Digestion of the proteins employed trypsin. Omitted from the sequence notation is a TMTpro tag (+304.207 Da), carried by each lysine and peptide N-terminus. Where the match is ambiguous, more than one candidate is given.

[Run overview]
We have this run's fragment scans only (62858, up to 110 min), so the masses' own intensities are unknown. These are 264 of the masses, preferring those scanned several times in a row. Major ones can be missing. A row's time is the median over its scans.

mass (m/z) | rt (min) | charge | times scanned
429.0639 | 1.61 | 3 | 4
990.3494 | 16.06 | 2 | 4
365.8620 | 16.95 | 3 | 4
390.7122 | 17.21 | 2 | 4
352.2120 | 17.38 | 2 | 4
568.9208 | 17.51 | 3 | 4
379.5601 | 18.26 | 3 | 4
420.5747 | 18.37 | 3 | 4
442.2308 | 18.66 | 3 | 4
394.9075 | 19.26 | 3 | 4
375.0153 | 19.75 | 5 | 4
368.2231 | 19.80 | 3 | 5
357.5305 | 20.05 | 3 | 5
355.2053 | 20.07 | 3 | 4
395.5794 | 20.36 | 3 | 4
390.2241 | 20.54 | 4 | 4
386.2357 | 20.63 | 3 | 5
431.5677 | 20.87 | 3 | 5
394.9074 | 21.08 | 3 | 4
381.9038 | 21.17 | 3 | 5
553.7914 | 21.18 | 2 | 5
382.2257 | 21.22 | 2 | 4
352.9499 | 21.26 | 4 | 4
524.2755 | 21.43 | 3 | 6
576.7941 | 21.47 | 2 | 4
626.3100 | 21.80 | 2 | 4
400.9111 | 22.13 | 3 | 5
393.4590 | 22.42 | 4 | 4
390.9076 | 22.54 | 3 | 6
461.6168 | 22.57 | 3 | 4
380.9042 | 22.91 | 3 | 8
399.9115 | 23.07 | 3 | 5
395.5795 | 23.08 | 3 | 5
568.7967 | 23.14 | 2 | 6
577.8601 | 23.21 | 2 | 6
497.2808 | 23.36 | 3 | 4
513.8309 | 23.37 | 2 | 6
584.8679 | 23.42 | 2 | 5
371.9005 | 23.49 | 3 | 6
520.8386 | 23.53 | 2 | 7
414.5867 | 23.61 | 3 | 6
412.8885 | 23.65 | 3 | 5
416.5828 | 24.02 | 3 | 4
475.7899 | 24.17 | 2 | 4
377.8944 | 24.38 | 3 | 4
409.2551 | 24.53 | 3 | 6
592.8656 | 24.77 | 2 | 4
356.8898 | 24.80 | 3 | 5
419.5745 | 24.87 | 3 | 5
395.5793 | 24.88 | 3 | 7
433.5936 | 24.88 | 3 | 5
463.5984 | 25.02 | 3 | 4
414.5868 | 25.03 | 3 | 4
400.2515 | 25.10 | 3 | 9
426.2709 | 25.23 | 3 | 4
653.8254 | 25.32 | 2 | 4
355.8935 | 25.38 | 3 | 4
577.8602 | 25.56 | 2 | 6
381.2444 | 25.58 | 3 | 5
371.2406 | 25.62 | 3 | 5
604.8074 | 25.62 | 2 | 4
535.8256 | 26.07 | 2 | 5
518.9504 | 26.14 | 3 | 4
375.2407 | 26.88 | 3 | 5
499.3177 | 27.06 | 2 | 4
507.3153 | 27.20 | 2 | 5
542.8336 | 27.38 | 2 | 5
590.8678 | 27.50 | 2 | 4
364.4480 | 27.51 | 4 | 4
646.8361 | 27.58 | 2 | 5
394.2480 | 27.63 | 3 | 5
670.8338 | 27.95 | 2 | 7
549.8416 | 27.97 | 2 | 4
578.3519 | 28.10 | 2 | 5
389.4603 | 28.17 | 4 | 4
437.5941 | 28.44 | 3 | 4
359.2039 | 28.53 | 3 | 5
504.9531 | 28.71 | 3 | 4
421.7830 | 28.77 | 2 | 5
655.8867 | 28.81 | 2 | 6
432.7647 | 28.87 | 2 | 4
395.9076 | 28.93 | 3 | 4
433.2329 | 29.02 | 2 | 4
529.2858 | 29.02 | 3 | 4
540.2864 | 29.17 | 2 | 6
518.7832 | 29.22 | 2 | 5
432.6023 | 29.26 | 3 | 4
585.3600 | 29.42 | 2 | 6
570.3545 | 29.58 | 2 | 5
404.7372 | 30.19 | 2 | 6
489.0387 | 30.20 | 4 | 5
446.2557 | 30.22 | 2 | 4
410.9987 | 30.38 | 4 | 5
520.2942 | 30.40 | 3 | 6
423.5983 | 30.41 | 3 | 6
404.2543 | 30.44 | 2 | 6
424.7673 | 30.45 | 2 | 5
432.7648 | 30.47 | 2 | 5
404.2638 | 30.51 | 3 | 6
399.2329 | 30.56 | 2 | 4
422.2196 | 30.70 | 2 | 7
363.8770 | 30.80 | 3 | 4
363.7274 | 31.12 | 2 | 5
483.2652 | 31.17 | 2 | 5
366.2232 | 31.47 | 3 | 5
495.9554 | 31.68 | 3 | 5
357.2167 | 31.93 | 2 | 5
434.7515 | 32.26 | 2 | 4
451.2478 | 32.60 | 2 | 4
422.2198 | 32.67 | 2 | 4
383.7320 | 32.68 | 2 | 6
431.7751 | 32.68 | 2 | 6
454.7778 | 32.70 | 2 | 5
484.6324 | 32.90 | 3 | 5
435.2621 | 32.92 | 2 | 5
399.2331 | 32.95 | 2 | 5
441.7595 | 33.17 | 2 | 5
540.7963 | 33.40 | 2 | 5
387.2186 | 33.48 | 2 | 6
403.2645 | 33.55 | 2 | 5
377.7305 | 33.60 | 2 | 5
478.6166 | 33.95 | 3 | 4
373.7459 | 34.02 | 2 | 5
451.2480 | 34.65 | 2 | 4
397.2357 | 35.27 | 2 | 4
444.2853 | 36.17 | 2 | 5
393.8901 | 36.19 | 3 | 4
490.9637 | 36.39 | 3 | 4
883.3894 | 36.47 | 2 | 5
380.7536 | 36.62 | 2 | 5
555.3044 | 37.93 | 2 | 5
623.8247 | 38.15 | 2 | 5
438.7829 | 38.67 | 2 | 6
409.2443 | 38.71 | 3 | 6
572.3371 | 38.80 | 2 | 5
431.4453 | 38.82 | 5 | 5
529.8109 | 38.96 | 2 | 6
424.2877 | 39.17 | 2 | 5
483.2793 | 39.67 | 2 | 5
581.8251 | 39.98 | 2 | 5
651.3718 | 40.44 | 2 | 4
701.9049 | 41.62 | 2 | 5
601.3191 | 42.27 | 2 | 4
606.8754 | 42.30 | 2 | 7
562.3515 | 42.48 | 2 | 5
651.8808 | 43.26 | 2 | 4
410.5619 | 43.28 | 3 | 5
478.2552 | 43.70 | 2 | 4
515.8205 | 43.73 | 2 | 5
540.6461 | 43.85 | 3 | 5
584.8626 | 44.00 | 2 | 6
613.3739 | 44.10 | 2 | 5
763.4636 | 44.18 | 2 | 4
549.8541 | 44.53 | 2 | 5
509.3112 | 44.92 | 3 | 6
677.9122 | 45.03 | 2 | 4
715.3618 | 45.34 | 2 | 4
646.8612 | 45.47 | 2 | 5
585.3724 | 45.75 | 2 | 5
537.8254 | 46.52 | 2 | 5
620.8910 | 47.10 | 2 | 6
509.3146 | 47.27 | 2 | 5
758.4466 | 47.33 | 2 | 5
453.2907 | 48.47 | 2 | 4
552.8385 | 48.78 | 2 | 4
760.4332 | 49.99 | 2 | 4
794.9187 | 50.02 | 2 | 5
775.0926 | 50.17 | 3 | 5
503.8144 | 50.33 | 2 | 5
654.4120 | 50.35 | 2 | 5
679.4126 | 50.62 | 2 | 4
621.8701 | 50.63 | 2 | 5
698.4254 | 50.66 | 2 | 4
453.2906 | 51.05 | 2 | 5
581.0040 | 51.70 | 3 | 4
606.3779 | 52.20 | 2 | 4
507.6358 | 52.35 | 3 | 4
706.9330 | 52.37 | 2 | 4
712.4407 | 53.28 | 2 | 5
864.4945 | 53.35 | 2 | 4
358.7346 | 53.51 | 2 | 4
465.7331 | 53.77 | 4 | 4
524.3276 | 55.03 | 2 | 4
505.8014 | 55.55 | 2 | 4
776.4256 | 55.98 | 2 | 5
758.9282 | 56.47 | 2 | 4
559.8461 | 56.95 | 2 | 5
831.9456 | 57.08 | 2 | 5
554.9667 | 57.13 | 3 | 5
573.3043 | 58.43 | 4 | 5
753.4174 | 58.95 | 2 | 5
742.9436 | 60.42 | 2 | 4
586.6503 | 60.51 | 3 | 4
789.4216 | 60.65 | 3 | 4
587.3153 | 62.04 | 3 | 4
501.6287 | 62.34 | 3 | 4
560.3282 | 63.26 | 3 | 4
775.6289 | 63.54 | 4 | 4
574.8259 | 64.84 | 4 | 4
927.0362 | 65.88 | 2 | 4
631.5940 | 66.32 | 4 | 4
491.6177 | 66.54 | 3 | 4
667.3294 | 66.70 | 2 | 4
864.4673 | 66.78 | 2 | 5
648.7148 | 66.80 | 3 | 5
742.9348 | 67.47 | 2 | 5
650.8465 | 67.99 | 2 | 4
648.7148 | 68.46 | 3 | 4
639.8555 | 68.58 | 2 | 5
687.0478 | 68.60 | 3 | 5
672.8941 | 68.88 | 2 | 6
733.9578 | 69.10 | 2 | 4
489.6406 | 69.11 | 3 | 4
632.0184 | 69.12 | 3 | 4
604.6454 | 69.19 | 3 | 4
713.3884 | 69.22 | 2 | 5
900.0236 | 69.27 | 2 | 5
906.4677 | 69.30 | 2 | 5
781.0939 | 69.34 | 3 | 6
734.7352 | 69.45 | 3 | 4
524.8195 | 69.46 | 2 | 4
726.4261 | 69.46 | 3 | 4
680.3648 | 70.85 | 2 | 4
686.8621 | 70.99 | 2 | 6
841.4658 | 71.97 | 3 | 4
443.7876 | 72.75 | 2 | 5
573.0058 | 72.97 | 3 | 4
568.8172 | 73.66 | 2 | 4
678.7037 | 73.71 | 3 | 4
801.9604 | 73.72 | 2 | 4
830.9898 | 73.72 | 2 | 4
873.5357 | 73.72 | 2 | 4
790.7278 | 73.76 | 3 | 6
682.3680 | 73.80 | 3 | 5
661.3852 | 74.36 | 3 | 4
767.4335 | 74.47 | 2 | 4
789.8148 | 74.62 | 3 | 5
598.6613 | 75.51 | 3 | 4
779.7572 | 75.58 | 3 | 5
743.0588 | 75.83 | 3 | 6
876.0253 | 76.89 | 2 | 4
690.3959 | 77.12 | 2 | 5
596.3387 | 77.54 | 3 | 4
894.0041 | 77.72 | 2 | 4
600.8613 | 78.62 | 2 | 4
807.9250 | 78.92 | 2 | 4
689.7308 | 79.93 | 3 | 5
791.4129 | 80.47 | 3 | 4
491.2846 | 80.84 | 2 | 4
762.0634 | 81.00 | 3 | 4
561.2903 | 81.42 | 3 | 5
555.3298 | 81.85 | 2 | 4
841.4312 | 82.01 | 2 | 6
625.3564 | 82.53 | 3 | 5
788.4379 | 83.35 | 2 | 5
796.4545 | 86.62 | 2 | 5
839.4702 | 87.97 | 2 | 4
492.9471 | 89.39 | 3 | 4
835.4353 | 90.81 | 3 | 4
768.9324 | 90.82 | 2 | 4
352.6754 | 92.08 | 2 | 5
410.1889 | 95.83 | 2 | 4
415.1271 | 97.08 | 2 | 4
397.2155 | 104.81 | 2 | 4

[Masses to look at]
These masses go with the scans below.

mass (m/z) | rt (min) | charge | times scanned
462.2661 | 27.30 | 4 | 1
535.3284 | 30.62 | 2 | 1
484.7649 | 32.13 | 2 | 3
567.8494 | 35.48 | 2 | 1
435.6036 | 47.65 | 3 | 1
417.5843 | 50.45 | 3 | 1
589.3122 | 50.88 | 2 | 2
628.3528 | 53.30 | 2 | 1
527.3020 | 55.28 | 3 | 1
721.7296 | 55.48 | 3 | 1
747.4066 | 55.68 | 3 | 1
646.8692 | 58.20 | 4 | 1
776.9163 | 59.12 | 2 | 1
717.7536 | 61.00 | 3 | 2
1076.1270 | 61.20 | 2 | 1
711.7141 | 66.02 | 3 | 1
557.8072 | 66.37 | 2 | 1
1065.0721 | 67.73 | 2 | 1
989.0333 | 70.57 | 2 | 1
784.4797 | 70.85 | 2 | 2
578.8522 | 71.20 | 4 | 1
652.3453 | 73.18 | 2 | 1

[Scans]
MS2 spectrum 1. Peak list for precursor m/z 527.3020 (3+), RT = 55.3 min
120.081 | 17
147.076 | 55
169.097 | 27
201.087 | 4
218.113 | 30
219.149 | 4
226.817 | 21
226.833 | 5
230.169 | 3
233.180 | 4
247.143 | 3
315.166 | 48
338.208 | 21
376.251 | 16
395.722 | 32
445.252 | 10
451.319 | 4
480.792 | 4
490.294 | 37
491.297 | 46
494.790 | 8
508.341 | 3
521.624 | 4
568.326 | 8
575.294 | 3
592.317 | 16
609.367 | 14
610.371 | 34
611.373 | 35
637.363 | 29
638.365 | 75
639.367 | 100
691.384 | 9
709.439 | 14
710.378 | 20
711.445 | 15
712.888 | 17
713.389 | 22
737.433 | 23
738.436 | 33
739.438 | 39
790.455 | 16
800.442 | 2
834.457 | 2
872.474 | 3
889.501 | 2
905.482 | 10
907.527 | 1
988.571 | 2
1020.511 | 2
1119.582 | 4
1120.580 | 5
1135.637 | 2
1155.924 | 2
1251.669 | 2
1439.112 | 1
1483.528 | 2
Fragment ions:
* 120.081 = immonium F
* 338.208 = b3^2+
* 395.722 = b4^2+
* 445.252 = y4
* 494.790 = b6^2+
* 521.624 = p-NH3^3+
* 568.326 = b7^2+
* 575.294 = y5-NH3
* 592.317 = y5
* 637.363 = b9-H2O^2+
* 691.384 = y6
* 790.455 = y7
* 872.474 = b5-NH3
* 889.501 = b5
* 905.482 = y8
* 988.571 = b6
* 1020.511 = y9
* 1119.582 = y10
* 1120.580 = y10 M+1
* 1135.637 = b7
Suggested sequence: RVDDVVFVGNR
How sure: secure
Could also be: none in contention

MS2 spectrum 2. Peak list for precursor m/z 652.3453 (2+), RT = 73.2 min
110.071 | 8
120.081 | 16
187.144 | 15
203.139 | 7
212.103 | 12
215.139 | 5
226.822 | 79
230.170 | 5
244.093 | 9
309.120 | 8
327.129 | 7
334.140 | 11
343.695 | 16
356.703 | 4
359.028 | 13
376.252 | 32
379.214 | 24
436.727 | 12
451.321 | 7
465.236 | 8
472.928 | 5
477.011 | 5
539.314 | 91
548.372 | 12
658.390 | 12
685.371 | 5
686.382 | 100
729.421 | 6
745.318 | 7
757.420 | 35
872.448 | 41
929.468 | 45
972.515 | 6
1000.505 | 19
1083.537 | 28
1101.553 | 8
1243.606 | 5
Fragment ions:
* 120.081 = immonium F
* 187.144 = internal TL-CO
* 203.139 = y2
* 215.139 = internal TL
* 244.093 = internal ADG
* 334.140 = internal FAD
* 376.252 = b1
* 539.314 = b2
* 658.390 = a3
* 686.382 = b3
* 729.421 = a4
* 757.420 = b4
* 872.448 = b5
* 929.468 = b6
* 972.515 = a7
* 1000.505 = b7
* 1083.537 = b8-H2O
* 1101.553 = b8
Suggested sequence: AYFADGATLA
How sure: secure
Could also be: none in contention

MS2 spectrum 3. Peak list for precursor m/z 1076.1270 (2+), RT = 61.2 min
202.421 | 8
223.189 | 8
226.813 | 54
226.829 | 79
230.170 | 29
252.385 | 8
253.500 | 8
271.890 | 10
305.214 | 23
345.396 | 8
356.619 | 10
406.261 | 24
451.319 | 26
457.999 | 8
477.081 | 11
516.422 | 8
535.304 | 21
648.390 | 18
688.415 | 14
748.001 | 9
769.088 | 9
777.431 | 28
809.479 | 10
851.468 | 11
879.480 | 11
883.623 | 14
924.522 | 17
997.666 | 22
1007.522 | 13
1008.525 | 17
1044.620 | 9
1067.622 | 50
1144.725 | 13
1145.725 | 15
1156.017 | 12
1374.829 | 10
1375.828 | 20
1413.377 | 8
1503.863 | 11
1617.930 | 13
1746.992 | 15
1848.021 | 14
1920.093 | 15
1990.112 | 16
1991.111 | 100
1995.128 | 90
Fragment ions:
* 305.214 = intact tag
* 406.261 = b1
* 451.319 = y1
* 535.304 = b2
* 648.390 = b3
* 777.431 = b4
* 883.623 = y2
* 997.666 = y3
* 1007.522 = b6
* 1008.525 = b6 M+1
* 1067.622 = p-NH3^2+
* 1144.725 = y4
* 1145.725 = y4 M+1
* 1374.829 = y6
* 1503.863 = y7
Suggested sequence: TELETEFNKK
How sure: secure
Could also be: none in contention

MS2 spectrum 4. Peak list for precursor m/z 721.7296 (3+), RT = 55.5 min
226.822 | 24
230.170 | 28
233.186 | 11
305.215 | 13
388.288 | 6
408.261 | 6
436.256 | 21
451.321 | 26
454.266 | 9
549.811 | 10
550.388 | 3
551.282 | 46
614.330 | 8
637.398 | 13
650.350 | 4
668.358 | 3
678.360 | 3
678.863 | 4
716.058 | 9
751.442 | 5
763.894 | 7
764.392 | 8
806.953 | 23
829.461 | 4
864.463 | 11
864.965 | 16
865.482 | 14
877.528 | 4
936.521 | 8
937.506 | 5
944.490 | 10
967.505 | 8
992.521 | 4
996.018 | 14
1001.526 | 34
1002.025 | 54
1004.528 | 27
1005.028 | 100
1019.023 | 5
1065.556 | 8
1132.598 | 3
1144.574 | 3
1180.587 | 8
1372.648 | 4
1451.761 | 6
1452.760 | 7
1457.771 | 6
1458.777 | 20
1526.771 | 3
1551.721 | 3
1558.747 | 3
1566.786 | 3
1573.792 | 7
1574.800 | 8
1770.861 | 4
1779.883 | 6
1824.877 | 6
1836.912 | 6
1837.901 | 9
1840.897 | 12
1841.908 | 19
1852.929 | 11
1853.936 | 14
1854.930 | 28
Fragment ions:
* 305.215 = intact tag
* 408.261 = a1
* 436.256 = b1
* 451.321 = y1
* 549.811 = b4^2+
* 551.282 = b2
* 614.330 = b5^2+
* 637.398 = y2
* 678.360 = b7^2+
* 678.863 = b7^2+ M+1
* 716.058 = p-NH3^3+
* 751.442 = y3
* 763.894 = b9^2+
* 764.392 = b9^2+ M+1
* 806.953 = y9^2+
* 864.463 = y10^2+
* 864.965 = y10^2+ M+1
* 865.482 = y5
* 936.521 = y6
* 1065.556 = y7
* 1180.587 = y8
* 1526.771 = b9
Suggested sequence: MN(+0.98)KDEAGGNWK
How sure: secure
Could also be: none in contention

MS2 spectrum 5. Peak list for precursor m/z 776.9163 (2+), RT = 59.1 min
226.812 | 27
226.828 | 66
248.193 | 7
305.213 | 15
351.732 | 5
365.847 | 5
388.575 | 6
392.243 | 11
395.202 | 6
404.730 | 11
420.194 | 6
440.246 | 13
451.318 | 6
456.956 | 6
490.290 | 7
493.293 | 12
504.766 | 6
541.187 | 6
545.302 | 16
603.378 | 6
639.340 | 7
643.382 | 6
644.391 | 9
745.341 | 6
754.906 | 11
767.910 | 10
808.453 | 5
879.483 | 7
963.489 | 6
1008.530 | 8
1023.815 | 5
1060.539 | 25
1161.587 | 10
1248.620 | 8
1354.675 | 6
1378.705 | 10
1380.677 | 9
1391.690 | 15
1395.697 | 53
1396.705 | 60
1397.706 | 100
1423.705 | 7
Fragment ions:
* 305.213 = intact tag
* 392.243 = b1
* 493.293 = b2
* 545.302 = y5
* 767.910 = p-H2O^2+
* 808.453 = b5
* 879.483 = b6
* 963.489 = y9
* 1008.530 = b7
* 1060.539 = y10
* 1161.587 = y11
* 1378.705 = b11
Suggested sequence: STPFAAQ(+0.98)VAAER
How sure: secure
Could also be: none in contention

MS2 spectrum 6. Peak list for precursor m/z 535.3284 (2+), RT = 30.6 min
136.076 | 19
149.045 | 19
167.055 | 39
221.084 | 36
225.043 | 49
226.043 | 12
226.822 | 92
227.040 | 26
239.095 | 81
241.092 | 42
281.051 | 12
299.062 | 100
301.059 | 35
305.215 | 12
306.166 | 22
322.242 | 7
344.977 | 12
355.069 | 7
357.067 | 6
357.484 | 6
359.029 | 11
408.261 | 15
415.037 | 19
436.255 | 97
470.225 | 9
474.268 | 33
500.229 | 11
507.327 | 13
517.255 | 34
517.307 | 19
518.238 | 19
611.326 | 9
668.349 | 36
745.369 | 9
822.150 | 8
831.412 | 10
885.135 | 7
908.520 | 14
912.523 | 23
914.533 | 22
Fragment ions: nothing assigned
Suggested sequence: unidentified

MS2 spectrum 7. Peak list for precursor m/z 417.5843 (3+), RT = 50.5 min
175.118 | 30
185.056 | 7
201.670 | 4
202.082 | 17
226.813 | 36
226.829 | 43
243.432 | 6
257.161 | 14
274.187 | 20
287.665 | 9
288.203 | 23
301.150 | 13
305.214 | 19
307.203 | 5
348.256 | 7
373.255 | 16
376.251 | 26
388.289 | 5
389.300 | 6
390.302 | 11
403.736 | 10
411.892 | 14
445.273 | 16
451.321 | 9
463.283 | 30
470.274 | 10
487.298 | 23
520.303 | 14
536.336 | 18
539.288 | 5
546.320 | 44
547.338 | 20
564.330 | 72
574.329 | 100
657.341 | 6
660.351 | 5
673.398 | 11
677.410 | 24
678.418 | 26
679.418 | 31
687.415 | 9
Fragment ions:
* 175.118 = y1
* 202.082 = internal SN
* 257.161 = y2-NH3
* 274.187 = y2
* 287.665 = y5^2+
* 301.150 = internal SNV
* 305.214 = intact tag
* 348.256 = a1
* 373.255 = y3
* 376.251 = b1
* 445.273 = b2-H2O
* 463.283 = b2
* 470.274 = y4-NH3
* 487.298 = y4
* 536.336 = a3
* 546.320 = b3-H2O
* 564.330 = b3
* 574.329 = y5
* 677.410 = b4
* 687.415 = y6
Suggested sequence: ASTISNVVR
How sure: secure
Could also be: none in contention

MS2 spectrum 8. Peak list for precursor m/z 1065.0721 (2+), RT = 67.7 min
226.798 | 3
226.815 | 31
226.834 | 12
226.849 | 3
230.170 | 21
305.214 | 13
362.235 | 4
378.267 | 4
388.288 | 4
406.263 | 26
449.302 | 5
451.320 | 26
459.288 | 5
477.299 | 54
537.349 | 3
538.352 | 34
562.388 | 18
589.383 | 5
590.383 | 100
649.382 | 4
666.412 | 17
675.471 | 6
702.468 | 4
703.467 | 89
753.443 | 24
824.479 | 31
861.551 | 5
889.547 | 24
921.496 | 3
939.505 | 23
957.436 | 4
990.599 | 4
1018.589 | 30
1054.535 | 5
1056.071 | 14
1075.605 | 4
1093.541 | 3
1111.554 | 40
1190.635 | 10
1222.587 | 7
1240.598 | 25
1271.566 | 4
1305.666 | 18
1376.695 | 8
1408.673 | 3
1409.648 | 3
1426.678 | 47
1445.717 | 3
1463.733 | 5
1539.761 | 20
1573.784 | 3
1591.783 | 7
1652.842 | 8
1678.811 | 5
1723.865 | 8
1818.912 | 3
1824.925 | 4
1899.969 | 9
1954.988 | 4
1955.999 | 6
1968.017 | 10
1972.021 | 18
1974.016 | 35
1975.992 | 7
Fragment ions:
* 305.214 = intact tag
* 378.267 = a1
* 406.263 = b1
* 449.302 = a2
* 451.320 = y1
* 459.288 = b2-H2O
* 477.299 = b2
* 538.352 = y2
* 562.388 = a3
* 590.383 = b3
* 649.382 = y3-NH3
* 666.412 = y3
* 675.471 = a4
* 703.467 = b4
* 753.443 = y4
* 824.479 = y5
* 861.551 = a5
* 889.547 = b5
* 921.496 = y6-H2O
* 939.505 = y6
* 990.599 = a6
* 1018.589 = b6
* 1054.535 = y7
* 1056.071 = p-H2O^2+
* 1075.605 = b7
* 1093.541 = y8-H2O
* 1111.554 = y8
* 1190.635 = b8
* 1222.587 = y9-H2O
* 1240.598 = y9
* 1305.666 = b9
* 1376.695 = b10
* 1408.673 = y10-H2O
* 1409.648 = y10-NH3
* 1426.678 = y10
* 1445.717 = b11-H2O
* 1463.733 = b11
* 1539.761 = y11
* 1573.784 = b12-H2O
* 1591.783 = b12
* 1652.842 = y12
* 1678.811 = b13
Suggested sequence: TAIIWEGDDASQSK
How sure: secure
Could also be: none in contention

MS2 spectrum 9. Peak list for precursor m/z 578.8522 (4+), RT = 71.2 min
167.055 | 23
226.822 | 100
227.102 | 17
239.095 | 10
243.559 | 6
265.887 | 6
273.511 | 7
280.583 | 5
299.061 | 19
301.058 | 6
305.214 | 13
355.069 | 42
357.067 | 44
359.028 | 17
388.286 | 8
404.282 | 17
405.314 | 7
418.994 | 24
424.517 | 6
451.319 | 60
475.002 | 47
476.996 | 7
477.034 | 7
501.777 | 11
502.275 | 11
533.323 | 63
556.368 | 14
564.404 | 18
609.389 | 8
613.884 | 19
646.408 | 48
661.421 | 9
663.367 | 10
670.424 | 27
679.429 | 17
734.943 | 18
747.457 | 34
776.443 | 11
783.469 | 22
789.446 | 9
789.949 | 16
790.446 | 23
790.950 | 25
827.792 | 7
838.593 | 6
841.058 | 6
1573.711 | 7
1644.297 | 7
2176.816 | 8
Fragment ions:
* 305.214 = intact tag
* 404.282 = b1
* 451.319 = y1
* 533.323 = b2
* 556.368 = y4^2+
* 564.404 = y2
* 613.884 = y5^2+
* 646.408 = b3
* 661.421 = y3-H2O
* 670.424 = y6^2+
* 679.429 = y3
* 734.943 = y7^2+
* 747.457 = b4
* 776.443 = internal IDKD
* 783.469 = y8^2+
Suggested sequence: VEITPEIDKDIK
How sure: secure
Could also be: none in contention

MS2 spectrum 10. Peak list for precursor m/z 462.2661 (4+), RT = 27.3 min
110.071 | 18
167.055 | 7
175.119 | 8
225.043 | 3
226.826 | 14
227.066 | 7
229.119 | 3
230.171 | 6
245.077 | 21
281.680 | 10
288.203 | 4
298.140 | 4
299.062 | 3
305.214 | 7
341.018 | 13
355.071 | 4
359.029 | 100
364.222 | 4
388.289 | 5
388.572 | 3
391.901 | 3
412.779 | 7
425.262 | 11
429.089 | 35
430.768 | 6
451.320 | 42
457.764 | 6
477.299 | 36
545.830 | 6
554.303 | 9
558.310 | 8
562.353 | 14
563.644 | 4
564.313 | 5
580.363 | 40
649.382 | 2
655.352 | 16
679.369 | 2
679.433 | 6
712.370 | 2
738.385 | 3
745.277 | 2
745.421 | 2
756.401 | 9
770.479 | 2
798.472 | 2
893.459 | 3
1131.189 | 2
Fragment ions:
* 110.071 = immonium H
* 175.119 = y1
* 288.203 = y2
* 305.214 = intact tag
* 364.222 = b4^3+
* 412.779 = b2^2+
* 425.262 = y3
* 457.764 = p-H2O^4+
* 477.299 = b3^2+
* 545.830 = b4^2+
* 554.303 = y4
* 655.352 = y5
* 738.385 = y6-H2O
* 756.401 = y6
* 893.459 = y7
Suggested sequence: SKEHTTEHLR
How sure: secure
Could also be: none in contention

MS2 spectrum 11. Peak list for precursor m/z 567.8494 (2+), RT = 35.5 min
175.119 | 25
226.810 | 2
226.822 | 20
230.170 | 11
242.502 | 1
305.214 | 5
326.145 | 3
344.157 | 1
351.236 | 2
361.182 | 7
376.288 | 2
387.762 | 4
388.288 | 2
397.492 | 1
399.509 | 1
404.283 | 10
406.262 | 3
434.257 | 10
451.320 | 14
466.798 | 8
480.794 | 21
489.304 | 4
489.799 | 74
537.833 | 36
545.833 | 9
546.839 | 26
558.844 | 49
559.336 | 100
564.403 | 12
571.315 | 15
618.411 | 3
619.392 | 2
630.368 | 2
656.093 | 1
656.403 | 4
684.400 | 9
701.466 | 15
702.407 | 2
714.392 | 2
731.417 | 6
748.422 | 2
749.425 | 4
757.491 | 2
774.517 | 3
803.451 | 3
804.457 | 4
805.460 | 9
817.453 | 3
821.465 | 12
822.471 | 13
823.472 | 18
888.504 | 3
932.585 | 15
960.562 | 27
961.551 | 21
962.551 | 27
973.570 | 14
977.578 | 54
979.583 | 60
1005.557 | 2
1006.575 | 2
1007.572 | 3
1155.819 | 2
Fragment ions:
* 175.119 = y1
* 305.214 = intact tag
* 344.157 = y3-NH3
* 361.182 = y3
* 376.288 = a1
* 387.762 = b4^2+
* 404.283 = b1
* 480.794 = b6^2+
* 558.844 = p-H2O^2+
* 559.336 = p-NH3^2+
* 618.411 = b3
* 630.368 = y5
* 714.392 = y6-NH3
* 731.417 = y6
* 757.491 = b4-NH3
* 774.517 = b4
Suggested sequence: VTLRGER
How sure: probable
Could also be: none in contention

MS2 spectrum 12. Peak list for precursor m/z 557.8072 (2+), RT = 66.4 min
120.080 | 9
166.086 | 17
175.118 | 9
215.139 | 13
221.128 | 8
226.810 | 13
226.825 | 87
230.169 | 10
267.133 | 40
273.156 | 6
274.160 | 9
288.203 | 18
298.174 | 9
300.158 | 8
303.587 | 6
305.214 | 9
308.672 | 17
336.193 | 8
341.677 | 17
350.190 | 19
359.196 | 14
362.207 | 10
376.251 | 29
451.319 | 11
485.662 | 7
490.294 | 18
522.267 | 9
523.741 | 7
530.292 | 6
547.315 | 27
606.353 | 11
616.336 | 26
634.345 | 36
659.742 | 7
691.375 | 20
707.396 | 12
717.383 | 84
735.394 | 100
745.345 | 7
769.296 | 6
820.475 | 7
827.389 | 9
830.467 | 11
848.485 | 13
Fragment ions:
* 120.080 = immonium F
* 166.086 = y1
* 215.139 = internal TL
* 267.133 = y2
* 305.214 = intact tag
* 362.207 = y3-H2O
* 376.251 = b1
* 490.294 = b2
* 530.292 = b3-NH3
* 547.315 = b3
* 606.353 = a4
* 616.336 = b4-H2O
* 634.345 = b4
* 707.396 = a5
* 717.383 = b5-H2O
* 735.394 = b5
* 830.467 = b6-H2O
* 848.485 = b6
Suggested sequence: ANGSTLTF
How sure: secure
Could also be: none in contention

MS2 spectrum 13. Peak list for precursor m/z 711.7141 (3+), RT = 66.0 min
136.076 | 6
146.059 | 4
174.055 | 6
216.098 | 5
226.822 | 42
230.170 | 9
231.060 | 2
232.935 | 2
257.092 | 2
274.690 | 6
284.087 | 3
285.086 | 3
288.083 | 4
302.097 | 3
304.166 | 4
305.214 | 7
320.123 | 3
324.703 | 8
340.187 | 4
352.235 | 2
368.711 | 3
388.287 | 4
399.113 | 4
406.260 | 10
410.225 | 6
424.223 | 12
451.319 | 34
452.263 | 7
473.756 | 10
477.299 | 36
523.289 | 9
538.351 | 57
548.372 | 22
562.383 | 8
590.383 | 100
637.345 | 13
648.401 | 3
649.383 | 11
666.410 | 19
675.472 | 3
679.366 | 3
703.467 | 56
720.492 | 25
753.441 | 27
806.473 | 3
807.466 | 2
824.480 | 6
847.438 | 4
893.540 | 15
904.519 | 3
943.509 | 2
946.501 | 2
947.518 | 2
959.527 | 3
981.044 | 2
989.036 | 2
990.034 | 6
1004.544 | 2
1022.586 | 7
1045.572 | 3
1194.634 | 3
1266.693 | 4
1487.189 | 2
Relative to scan 8, this peptide measures about 3.99 Da heavier. The peaks in common include that scan's b2, b3, b4, y1, y2, y3, y4 and y5. Moved by the same mass: scan 8's b5 to 893.540, b6 to 1022.586, b8 to 1194.634.
Fragment ions:
* 216.098 = internal SQ
* 231.060 = internal DD
* 284.087 = internal EGD-H2O
* 288.083 = internal GDD
* 302.097 = internal EGD
* 304.166 = internal IW(+3.99)
* 305.214 = intact tag
* 320.123 = internal W(+3.99)E
* 324.703 = y3-H2O^2+
* 368.711 = y4-NH3^2+
* 406.260 = b1
* 451.319 = y1
* 477.299 = b2
* 538.351 = y2
* 562.383 = a3
* 590.383 = b3
* 648.401 = y3-H2O
* 649.383 = y3-NH3
* 666.410 = y3
* 675.472 = a4
* 703.467 = b4
* 753.441 = y4
* 806.473 = y5-H2O
* 824.480 = y5
* 893.540 = b5
* 1022.586 = b6
* 1194.634 = b8
Suggested sequence: TAIIW(+3.99)EGDDASQSK
How sure: probable
Could also be: none in contention

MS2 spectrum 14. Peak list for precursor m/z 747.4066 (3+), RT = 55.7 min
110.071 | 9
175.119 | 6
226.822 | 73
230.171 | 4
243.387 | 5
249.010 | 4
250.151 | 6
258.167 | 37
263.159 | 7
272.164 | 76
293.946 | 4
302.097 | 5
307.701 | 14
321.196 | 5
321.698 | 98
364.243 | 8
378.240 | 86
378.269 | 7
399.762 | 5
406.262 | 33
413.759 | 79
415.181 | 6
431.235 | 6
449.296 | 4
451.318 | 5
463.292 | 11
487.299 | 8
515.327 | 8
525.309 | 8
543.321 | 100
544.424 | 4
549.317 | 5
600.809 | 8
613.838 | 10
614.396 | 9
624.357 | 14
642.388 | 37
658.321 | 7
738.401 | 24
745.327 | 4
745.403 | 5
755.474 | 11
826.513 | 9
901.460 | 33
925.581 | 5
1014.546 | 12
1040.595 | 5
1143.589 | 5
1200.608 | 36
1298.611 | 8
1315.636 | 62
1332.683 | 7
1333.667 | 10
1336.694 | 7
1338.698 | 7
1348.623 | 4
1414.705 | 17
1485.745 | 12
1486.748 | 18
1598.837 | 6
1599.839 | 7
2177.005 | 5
Fragment ions:
* 110.071 = immonium H
* 175.119 = y1
* 263.159 = b2-H2O^2+
* 272.164 = b2^2+
* 302.097 = internal N(+0.98)GE
* 321.698 = b3^2+
* 378.240 = b4^2+
* 378.269 = a1
* 406.262 = b1
* 413.759 = b5^2+
* 415.181 = internal N(+0.98)GEI
* 463.292 = b6^2+
* 487.299 = y4
* 515.327 = a2
* 525.309 = b2-H2O
* 543.321 = b2
* 549.317 = b8^2+
* 600.809 = y10^2+
* 613.838 = b9^2+
* 614.396 = a3
* 624.357 = y5
* 642.388 = b3
* 658.321 = y11^2+
* 738.401 = y6
* 755.474 = b4
* 826.513 = b5
* 901.460 = y7
* 925.581 = b6
* 1014.546 = y8
* 1040.595 = b7
* 1143.589 = y9
* 1200.608 = y10
* 1298.611 = y11-NH3
* 1315.636 = y11
* 1414.705 = y12
* 1485.745 = y13
* 1486.748 = y13 M+1
* 1598.837 = y14
* 1599.839 = b12-NH3
Suggested sequence: THVLAVN(+0.98)GEIYNHQALR
How sure: secure
Could also be: none in contention

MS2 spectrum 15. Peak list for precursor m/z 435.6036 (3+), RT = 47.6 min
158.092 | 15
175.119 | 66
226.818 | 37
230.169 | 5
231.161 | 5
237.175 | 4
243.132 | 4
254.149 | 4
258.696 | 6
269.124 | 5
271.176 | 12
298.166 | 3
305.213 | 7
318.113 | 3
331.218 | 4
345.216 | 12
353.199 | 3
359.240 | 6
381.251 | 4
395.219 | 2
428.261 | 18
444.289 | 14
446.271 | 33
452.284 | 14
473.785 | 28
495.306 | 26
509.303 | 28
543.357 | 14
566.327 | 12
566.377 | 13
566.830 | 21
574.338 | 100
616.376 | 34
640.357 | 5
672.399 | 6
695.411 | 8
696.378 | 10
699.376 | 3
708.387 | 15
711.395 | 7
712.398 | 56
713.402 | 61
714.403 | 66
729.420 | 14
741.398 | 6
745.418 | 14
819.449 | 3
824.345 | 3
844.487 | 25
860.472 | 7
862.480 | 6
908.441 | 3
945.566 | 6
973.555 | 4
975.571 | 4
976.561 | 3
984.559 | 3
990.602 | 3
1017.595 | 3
Fragment ions:
* 158.092 = y1-NH3
* 175.119 = y1
* 231.161 = b1^2+
* 271.176 = y2-NH3
* 305.213 = intact tag
* 345.216 = b3^2+
* 359.240 = y3
* 428.261 = y4-H2O
* 446.271 = y4
* 473.785 = b6^2+
* 509.303 = b7^2+
* 543.357 = b2-NH3
* 616.376 = y6
* 672.399 = b3-NH3
* 729.420 = b4-NH3
* 745.418 = y7
* 844.487 = y8
* 1017.595 = b7
Suggested sequence: RVEGISALR
How sure: secure
Could also be: none in contention

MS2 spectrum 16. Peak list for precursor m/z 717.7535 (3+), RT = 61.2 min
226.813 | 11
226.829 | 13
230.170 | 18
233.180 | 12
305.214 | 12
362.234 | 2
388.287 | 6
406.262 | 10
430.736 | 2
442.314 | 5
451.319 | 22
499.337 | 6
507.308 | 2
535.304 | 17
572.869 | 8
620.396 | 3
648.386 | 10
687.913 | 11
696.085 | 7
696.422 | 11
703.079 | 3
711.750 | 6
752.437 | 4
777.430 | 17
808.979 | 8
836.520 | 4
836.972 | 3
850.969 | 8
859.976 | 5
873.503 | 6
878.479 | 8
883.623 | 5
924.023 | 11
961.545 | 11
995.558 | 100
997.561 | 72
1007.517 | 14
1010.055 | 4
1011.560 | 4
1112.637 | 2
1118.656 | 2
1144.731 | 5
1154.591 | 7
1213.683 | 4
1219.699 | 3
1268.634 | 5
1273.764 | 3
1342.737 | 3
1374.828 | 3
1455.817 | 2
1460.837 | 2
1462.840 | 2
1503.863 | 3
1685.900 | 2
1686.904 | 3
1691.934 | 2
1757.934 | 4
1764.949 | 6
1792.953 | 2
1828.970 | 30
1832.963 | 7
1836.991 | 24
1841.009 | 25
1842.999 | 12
Same neutral mass as scan 3, at another charge and at about the same time. Recurring here: scan 3's b3, b4, b6, y1, y2, y4, y6 and y7.
Fragment ions:
* 305.214 = intact tag
* 406.262 = b1
* 442.314 = y2^2+
* 451.319 = y1
* 499.337 = y3^2+
* 507.308 = a2
* 535.304 = b2
* 572.869 = y4^2+
* 620.396 = a3
* 648.386 = b3
* 687.913 = y6^2+
* 711.750 = p-H2O^3+
* 752.437 = y7^2+
* 777.430 = b4
* 808.979 = y8^2+
* 850.969 = b9^2+
* 873.503 = y9^2+
* 878.479 = b5
* 883.623 = y2
* 1007.517 = b6
* 1144.731 = y4
* 1154.591 = b7
* 1268.634 = b8
* 1273.764 = y5
* 1374.828 = y6
* 1503.863 = y7
Suggested sequence: TELETEFNKK
How sure: secure
Could also be: none in contention

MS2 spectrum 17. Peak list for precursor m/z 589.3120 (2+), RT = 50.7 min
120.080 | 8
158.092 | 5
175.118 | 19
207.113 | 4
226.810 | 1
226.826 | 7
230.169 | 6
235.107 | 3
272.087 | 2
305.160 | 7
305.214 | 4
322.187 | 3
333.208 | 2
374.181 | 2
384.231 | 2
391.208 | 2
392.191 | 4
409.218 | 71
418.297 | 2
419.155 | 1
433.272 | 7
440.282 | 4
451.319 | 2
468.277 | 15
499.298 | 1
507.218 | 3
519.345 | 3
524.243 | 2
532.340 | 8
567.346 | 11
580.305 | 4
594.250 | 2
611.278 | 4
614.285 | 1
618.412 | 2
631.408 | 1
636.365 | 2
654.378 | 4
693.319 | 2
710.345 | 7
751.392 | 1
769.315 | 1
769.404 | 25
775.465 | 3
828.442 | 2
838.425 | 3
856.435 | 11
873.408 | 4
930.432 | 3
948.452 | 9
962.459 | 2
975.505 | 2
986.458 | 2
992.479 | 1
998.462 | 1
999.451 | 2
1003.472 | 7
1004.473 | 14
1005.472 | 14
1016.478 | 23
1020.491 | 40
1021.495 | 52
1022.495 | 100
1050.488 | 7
Fragment ions:
* 120.080 = immonium F
* 158.092 = y1-NH3
* 175.118 = y1
* 305.160 = y2-NH3
* 305.214 = intact tag
* 322.187 = y2
* 391.208 = y3-H2O
* 392.191 = y3-NH3
* 409.218 = y3
* 440.282 = a1
* 468.277 = b1
* 507.218 = y4-NH3
* 524.243 = y4
* 567.346 = b2
* 580.305 = p-H2O^2+
* 594.250 = y5-NH3
* 611.278 = y5
* 636.365 = b3-H2O
* 654.378 = b3
* 693.319 = y6-NH3
* 710.345 = y6
* 751.392 = b4-H2O
* 769.404 = b4
* 828.442 = a5
* 838.425 = b5-H2O
* 856.435 = b5
Suggested sequence: YVSDSFR
How sure: secure
Could also be: none in contention

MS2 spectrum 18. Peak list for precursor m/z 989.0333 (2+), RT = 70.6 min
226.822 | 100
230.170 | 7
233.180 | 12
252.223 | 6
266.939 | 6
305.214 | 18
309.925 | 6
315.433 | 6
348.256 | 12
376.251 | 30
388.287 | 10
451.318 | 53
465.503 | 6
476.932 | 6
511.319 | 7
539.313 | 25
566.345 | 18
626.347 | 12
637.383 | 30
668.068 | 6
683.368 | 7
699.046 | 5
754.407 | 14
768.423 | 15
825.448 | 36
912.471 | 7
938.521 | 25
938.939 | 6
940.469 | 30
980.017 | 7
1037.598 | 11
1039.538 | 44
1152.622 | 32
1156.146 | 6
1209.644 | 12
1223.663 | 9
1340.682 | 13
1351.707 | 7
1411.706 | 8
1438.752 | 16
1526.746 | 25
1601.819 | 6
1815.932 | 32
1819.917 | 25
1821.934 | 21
Fragment ions:
* 305.214 = intact tag
* 348.256 = a1
* 376.251 = b1
* 451.318 = y1
* 511.319 = a2
* 539.313 = b2
* 566.345 = y2
* 626.347 = b3
* 637.383 = y3
* 683.368 = b4
* 754.407 = b5
* 768.423 = y4
* 825.448 = y5
* 912.471 = a7
* 938.521 = y6
* 940.469 = b7
* 1037.598 = y7
* 1039.538 = b8
* 1152.622 = b9
* 1209.644 = b10
* 1223.663 = y9
* 1340.682 = b11
* 1438.752 = y12
* 1526.746 = b13
* 1601.819 = y13
Suggested sequence: AYSGAGEVLGMADK
How sure: secure
Could also be: none in contention

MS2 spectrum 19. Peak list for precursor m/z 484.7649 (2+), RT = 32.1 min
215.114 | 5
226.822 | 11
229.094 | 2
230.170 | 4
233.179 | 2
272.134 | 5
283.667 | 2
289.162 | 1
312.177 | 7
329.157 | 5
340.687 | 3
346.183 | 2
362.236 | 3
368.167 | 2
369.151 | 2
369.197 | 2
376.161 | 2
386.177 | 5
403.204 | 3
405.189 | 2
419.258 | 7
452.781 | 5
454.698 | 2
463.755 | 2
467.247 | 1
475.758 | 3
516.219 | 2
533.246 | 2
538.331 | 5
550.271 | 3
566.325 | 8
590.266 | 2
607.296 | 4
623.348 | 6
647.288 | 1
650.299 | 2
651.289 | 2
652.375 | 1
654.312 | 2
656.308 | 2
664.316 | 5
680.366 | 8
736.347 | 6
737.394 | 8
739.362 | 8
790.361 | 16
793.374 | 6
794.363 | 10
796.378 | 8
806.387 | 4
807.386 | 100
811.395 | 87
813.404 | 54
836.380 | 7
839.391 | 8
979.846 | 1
Fragment ions:
* 215.114 = y2-NH3
* 272.134 = y3-NH3
* 289.162 = y3
* 329.157 = y4-NH3
* 346.183 = y4
* 362.236 = b1
* 386.177 = y5-NH3
* 403.204 = y5
* 419.258 = b2
* 475.758 = p-H2O^2+
* 533.246 = y6-NH3
* 538.331 = a3
* 550.271 = y6
* 566.325 = b3
* 590.266 = y7-NH3
* 607.296 = y7
* 623.348 = b4
* 652.375 = a5
* 680.366 = b5
* 737.394 = b6
Suggested sequence: GGFGGGGR
How sure: probable
Could also be: none in contention

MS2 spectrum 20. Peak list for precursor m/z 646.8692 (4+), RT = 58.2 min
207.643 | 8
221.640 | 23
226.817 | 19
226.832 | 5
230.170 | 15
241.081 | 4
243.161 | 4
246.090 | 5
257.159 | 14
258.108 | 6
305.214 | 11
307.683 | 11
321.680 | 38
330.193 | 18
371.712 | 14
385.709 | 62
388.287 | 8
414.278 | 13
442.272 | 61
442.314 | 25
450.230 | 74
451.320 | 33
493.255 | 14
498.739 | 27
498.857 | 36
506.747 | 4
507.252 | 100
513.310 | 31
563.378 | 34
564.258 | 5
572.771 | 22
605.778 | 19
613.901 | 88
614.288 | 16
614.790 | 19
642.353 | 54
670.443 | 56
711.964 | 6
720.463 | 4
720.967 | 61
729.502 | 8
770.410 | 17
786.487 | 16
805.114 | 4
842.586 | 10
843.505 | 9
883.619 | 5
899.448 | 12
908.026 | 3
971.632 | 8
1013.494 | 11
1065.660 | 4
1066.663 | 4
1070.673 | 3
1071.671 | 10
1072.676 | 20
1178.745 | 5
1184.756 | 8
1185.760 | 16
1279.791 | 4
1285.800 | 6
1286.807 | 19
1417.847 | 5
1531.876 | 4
Fragment ions:
* 221.640 = b1^2+
* 246.090 = internal NM
* 257.159 = b2^2+
* 258.108 = internal EQ
* 305.214 = intact tag
* 321.680 = b3^2+
* 385.709 = b4^2+
* 414.278 = a1
* 442.272 = b1
* 442.314 = y2^2+
* 450.230 = b5^2+
* 451.320 = y1
* 498.739 = b6-NH3^2+
* 498.857 = y3^2+
* 507.252 = b6^2+
* 513.310 = b2
* 563.378 = y4^2+
* 564.258 = b7-NH3^2+
* 572.771 = b7^2+
* 613.901 = y5^2+
* 614.288 = b8-H2O^2+
* 614.790 = b8-H2O^2+ M+1
* 642.353 = b3
* 670.443 = y6^2+
* 711.964 = y7-H2O^2+
* 720.967 = y7^2+
* 770.410 = b4
* 786.487 = y8^2+
* 843.505 = y9^2+
* 883.619 = y2
* 899.448 = b5
* 908.026 = y10^2+
* 1013.494 = b6
Suggested sequence: HAEQENMTLTELKK
How sure: secure
Could also be: none in contention

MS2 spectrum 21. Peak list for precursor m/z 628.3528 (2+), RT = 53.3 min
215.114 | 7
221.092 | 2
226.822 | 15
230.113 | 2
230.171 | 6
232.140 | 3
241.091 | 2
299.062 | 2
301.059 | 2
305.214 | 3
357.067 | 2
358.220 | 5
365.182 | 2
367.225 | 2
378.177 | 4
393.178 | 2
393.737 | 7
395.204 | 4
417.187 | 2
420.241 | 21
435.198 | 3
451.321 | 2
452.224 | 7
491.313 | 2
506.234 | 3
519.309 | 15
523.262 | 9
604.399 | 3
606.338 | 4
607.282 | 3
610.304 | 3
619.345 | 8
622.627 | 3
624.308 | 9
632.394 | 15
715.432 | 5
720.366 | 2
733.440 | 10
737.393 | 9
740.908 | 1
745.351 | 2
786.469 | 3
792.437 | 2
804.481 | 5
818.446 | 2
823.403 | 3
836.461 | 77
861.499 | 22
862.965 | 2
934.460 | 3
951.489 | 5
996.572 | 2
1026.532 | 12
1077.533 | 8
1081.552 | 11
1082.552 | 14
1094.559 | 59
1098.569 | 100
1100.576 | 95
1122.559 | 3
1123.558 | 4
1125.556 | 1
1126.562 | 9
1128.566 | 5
Fragment ions:
* 215.114 = y2-NH3
* 230.113 = internal TAG
* 232.140 = y2
* 305.214 = intact tag
* 378.177 = y3-NH3
* 393.178 = internal TAGY
* 395.204 = y3
* 420.241 = b1
* 435.198 = y4-NH3
* 452.224 = y4
* 491.313 = a2
* 506.234 = y5-NH3
* 519.309 = b2
* 523.262 = y5
* 604.399 = a3
* 607.282 = y6-NH3
* 619.345 = p-H2O^2+
* 624.308 = y6
* 632.394 = b3
* 715.432 = b4-H2O
* 720.366 = y7-NH3
* 733.440 = b4
* 737.393 = y7
* 786.469 = b5-H2O
* 804.481 = b5
* 818.446 = y8-H2O
* 836.461 = y8
* 861.499 = b6
Suggested sequence: DVLTAGYGR
How sure: secure
Could also be: none in contention

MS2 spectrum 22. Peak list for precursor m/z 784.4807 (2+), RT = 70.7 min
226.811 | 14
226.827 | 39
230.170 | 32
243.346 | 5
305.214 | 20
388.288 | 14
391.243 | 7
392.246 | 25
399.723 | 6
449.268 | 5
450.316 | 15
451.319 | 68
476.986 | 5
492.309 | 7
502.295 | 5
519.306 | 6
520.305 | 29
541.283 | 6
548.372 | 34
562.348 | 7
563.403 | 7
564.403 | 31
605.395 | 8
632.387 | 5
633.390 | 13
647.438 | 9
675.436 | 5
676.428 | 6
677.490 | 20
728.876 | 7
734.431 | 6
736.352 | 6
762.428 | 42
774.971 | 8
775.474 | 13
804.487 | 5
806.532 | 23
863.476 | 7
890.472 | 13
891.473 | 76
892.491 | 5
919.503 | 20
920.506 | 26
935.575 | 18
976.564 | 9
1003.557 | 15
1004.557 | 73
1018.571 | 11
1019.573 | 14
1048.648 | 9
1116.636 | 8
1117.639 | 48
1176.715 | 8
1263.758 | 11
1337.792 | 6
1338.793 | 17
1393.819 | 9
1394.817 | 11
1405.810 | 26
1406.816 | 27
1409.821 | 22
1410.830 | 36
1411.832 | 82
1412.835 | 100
Fragment ions:
* 305.214 = intact tag
* 392.246 = b1
* 451.319 = y1
* 492.309 = a2
* 502.295 = b2-H2O
* 520.305 = b2
* 564.403 = y2
* 605.395 = a3
* 633.390 = b3
* 677.490 = y3
* 734.431 = a4
* 762.428 = b4
* 775.474 = p-H2O^2+
* 806.532 = y4
* 863.476 = a5
* 891.473 = b5
* 935.575 = y5
* 976.564 = a6
* 1004.557 = b6
* 1048.648 = y6
* 1117.639 = b7
* 1176.715 = y7
Suggested sequence: SQLEEIIK
How sure: secure
Could also be: none in contention

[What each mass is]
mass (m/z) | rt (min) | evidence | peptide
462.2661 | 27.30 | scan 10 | SKEHTTEHLR
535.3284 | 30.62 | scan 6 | no label
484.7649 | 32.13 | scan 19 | GGFGGGGR
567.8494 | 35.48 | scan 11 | VTLRGER
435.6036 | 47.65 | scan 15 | RVEGISALR
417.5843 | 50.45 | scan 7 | ASTISNVVR
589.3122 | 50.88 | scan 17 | YVSDSFR
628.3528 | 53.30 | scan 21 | DVLTAGYGR
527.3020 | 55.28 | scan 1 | RVDDVVFVGNR
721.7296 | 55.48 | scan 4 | MN(+0.98)KDEAGGNWK
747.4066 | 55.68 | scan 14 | THVLAVN(+0.98)GEIYNHQALR
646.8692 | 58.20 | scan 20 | HAEQENMTLTELKK
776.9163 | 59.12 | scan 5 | STPFAAQ(+0.98)VAAER
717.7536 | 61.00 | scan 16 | TELETEFNKK
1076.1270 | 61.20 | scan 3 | TELETEFNKK
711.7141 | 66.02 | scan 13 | TAIIW(+3.99)EGDDASQSK
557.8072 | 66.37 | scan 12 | ANGSTLTF
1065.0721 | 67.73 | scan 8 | TAIIWEGDDASQSK
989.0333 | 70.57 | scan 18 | AYSGAGEVLGMADK
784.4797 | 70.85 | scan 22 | SQLEEIIK
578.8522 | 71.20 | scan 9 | VEITPEIDKDIK
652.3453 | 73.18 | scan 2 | AYFADGATLA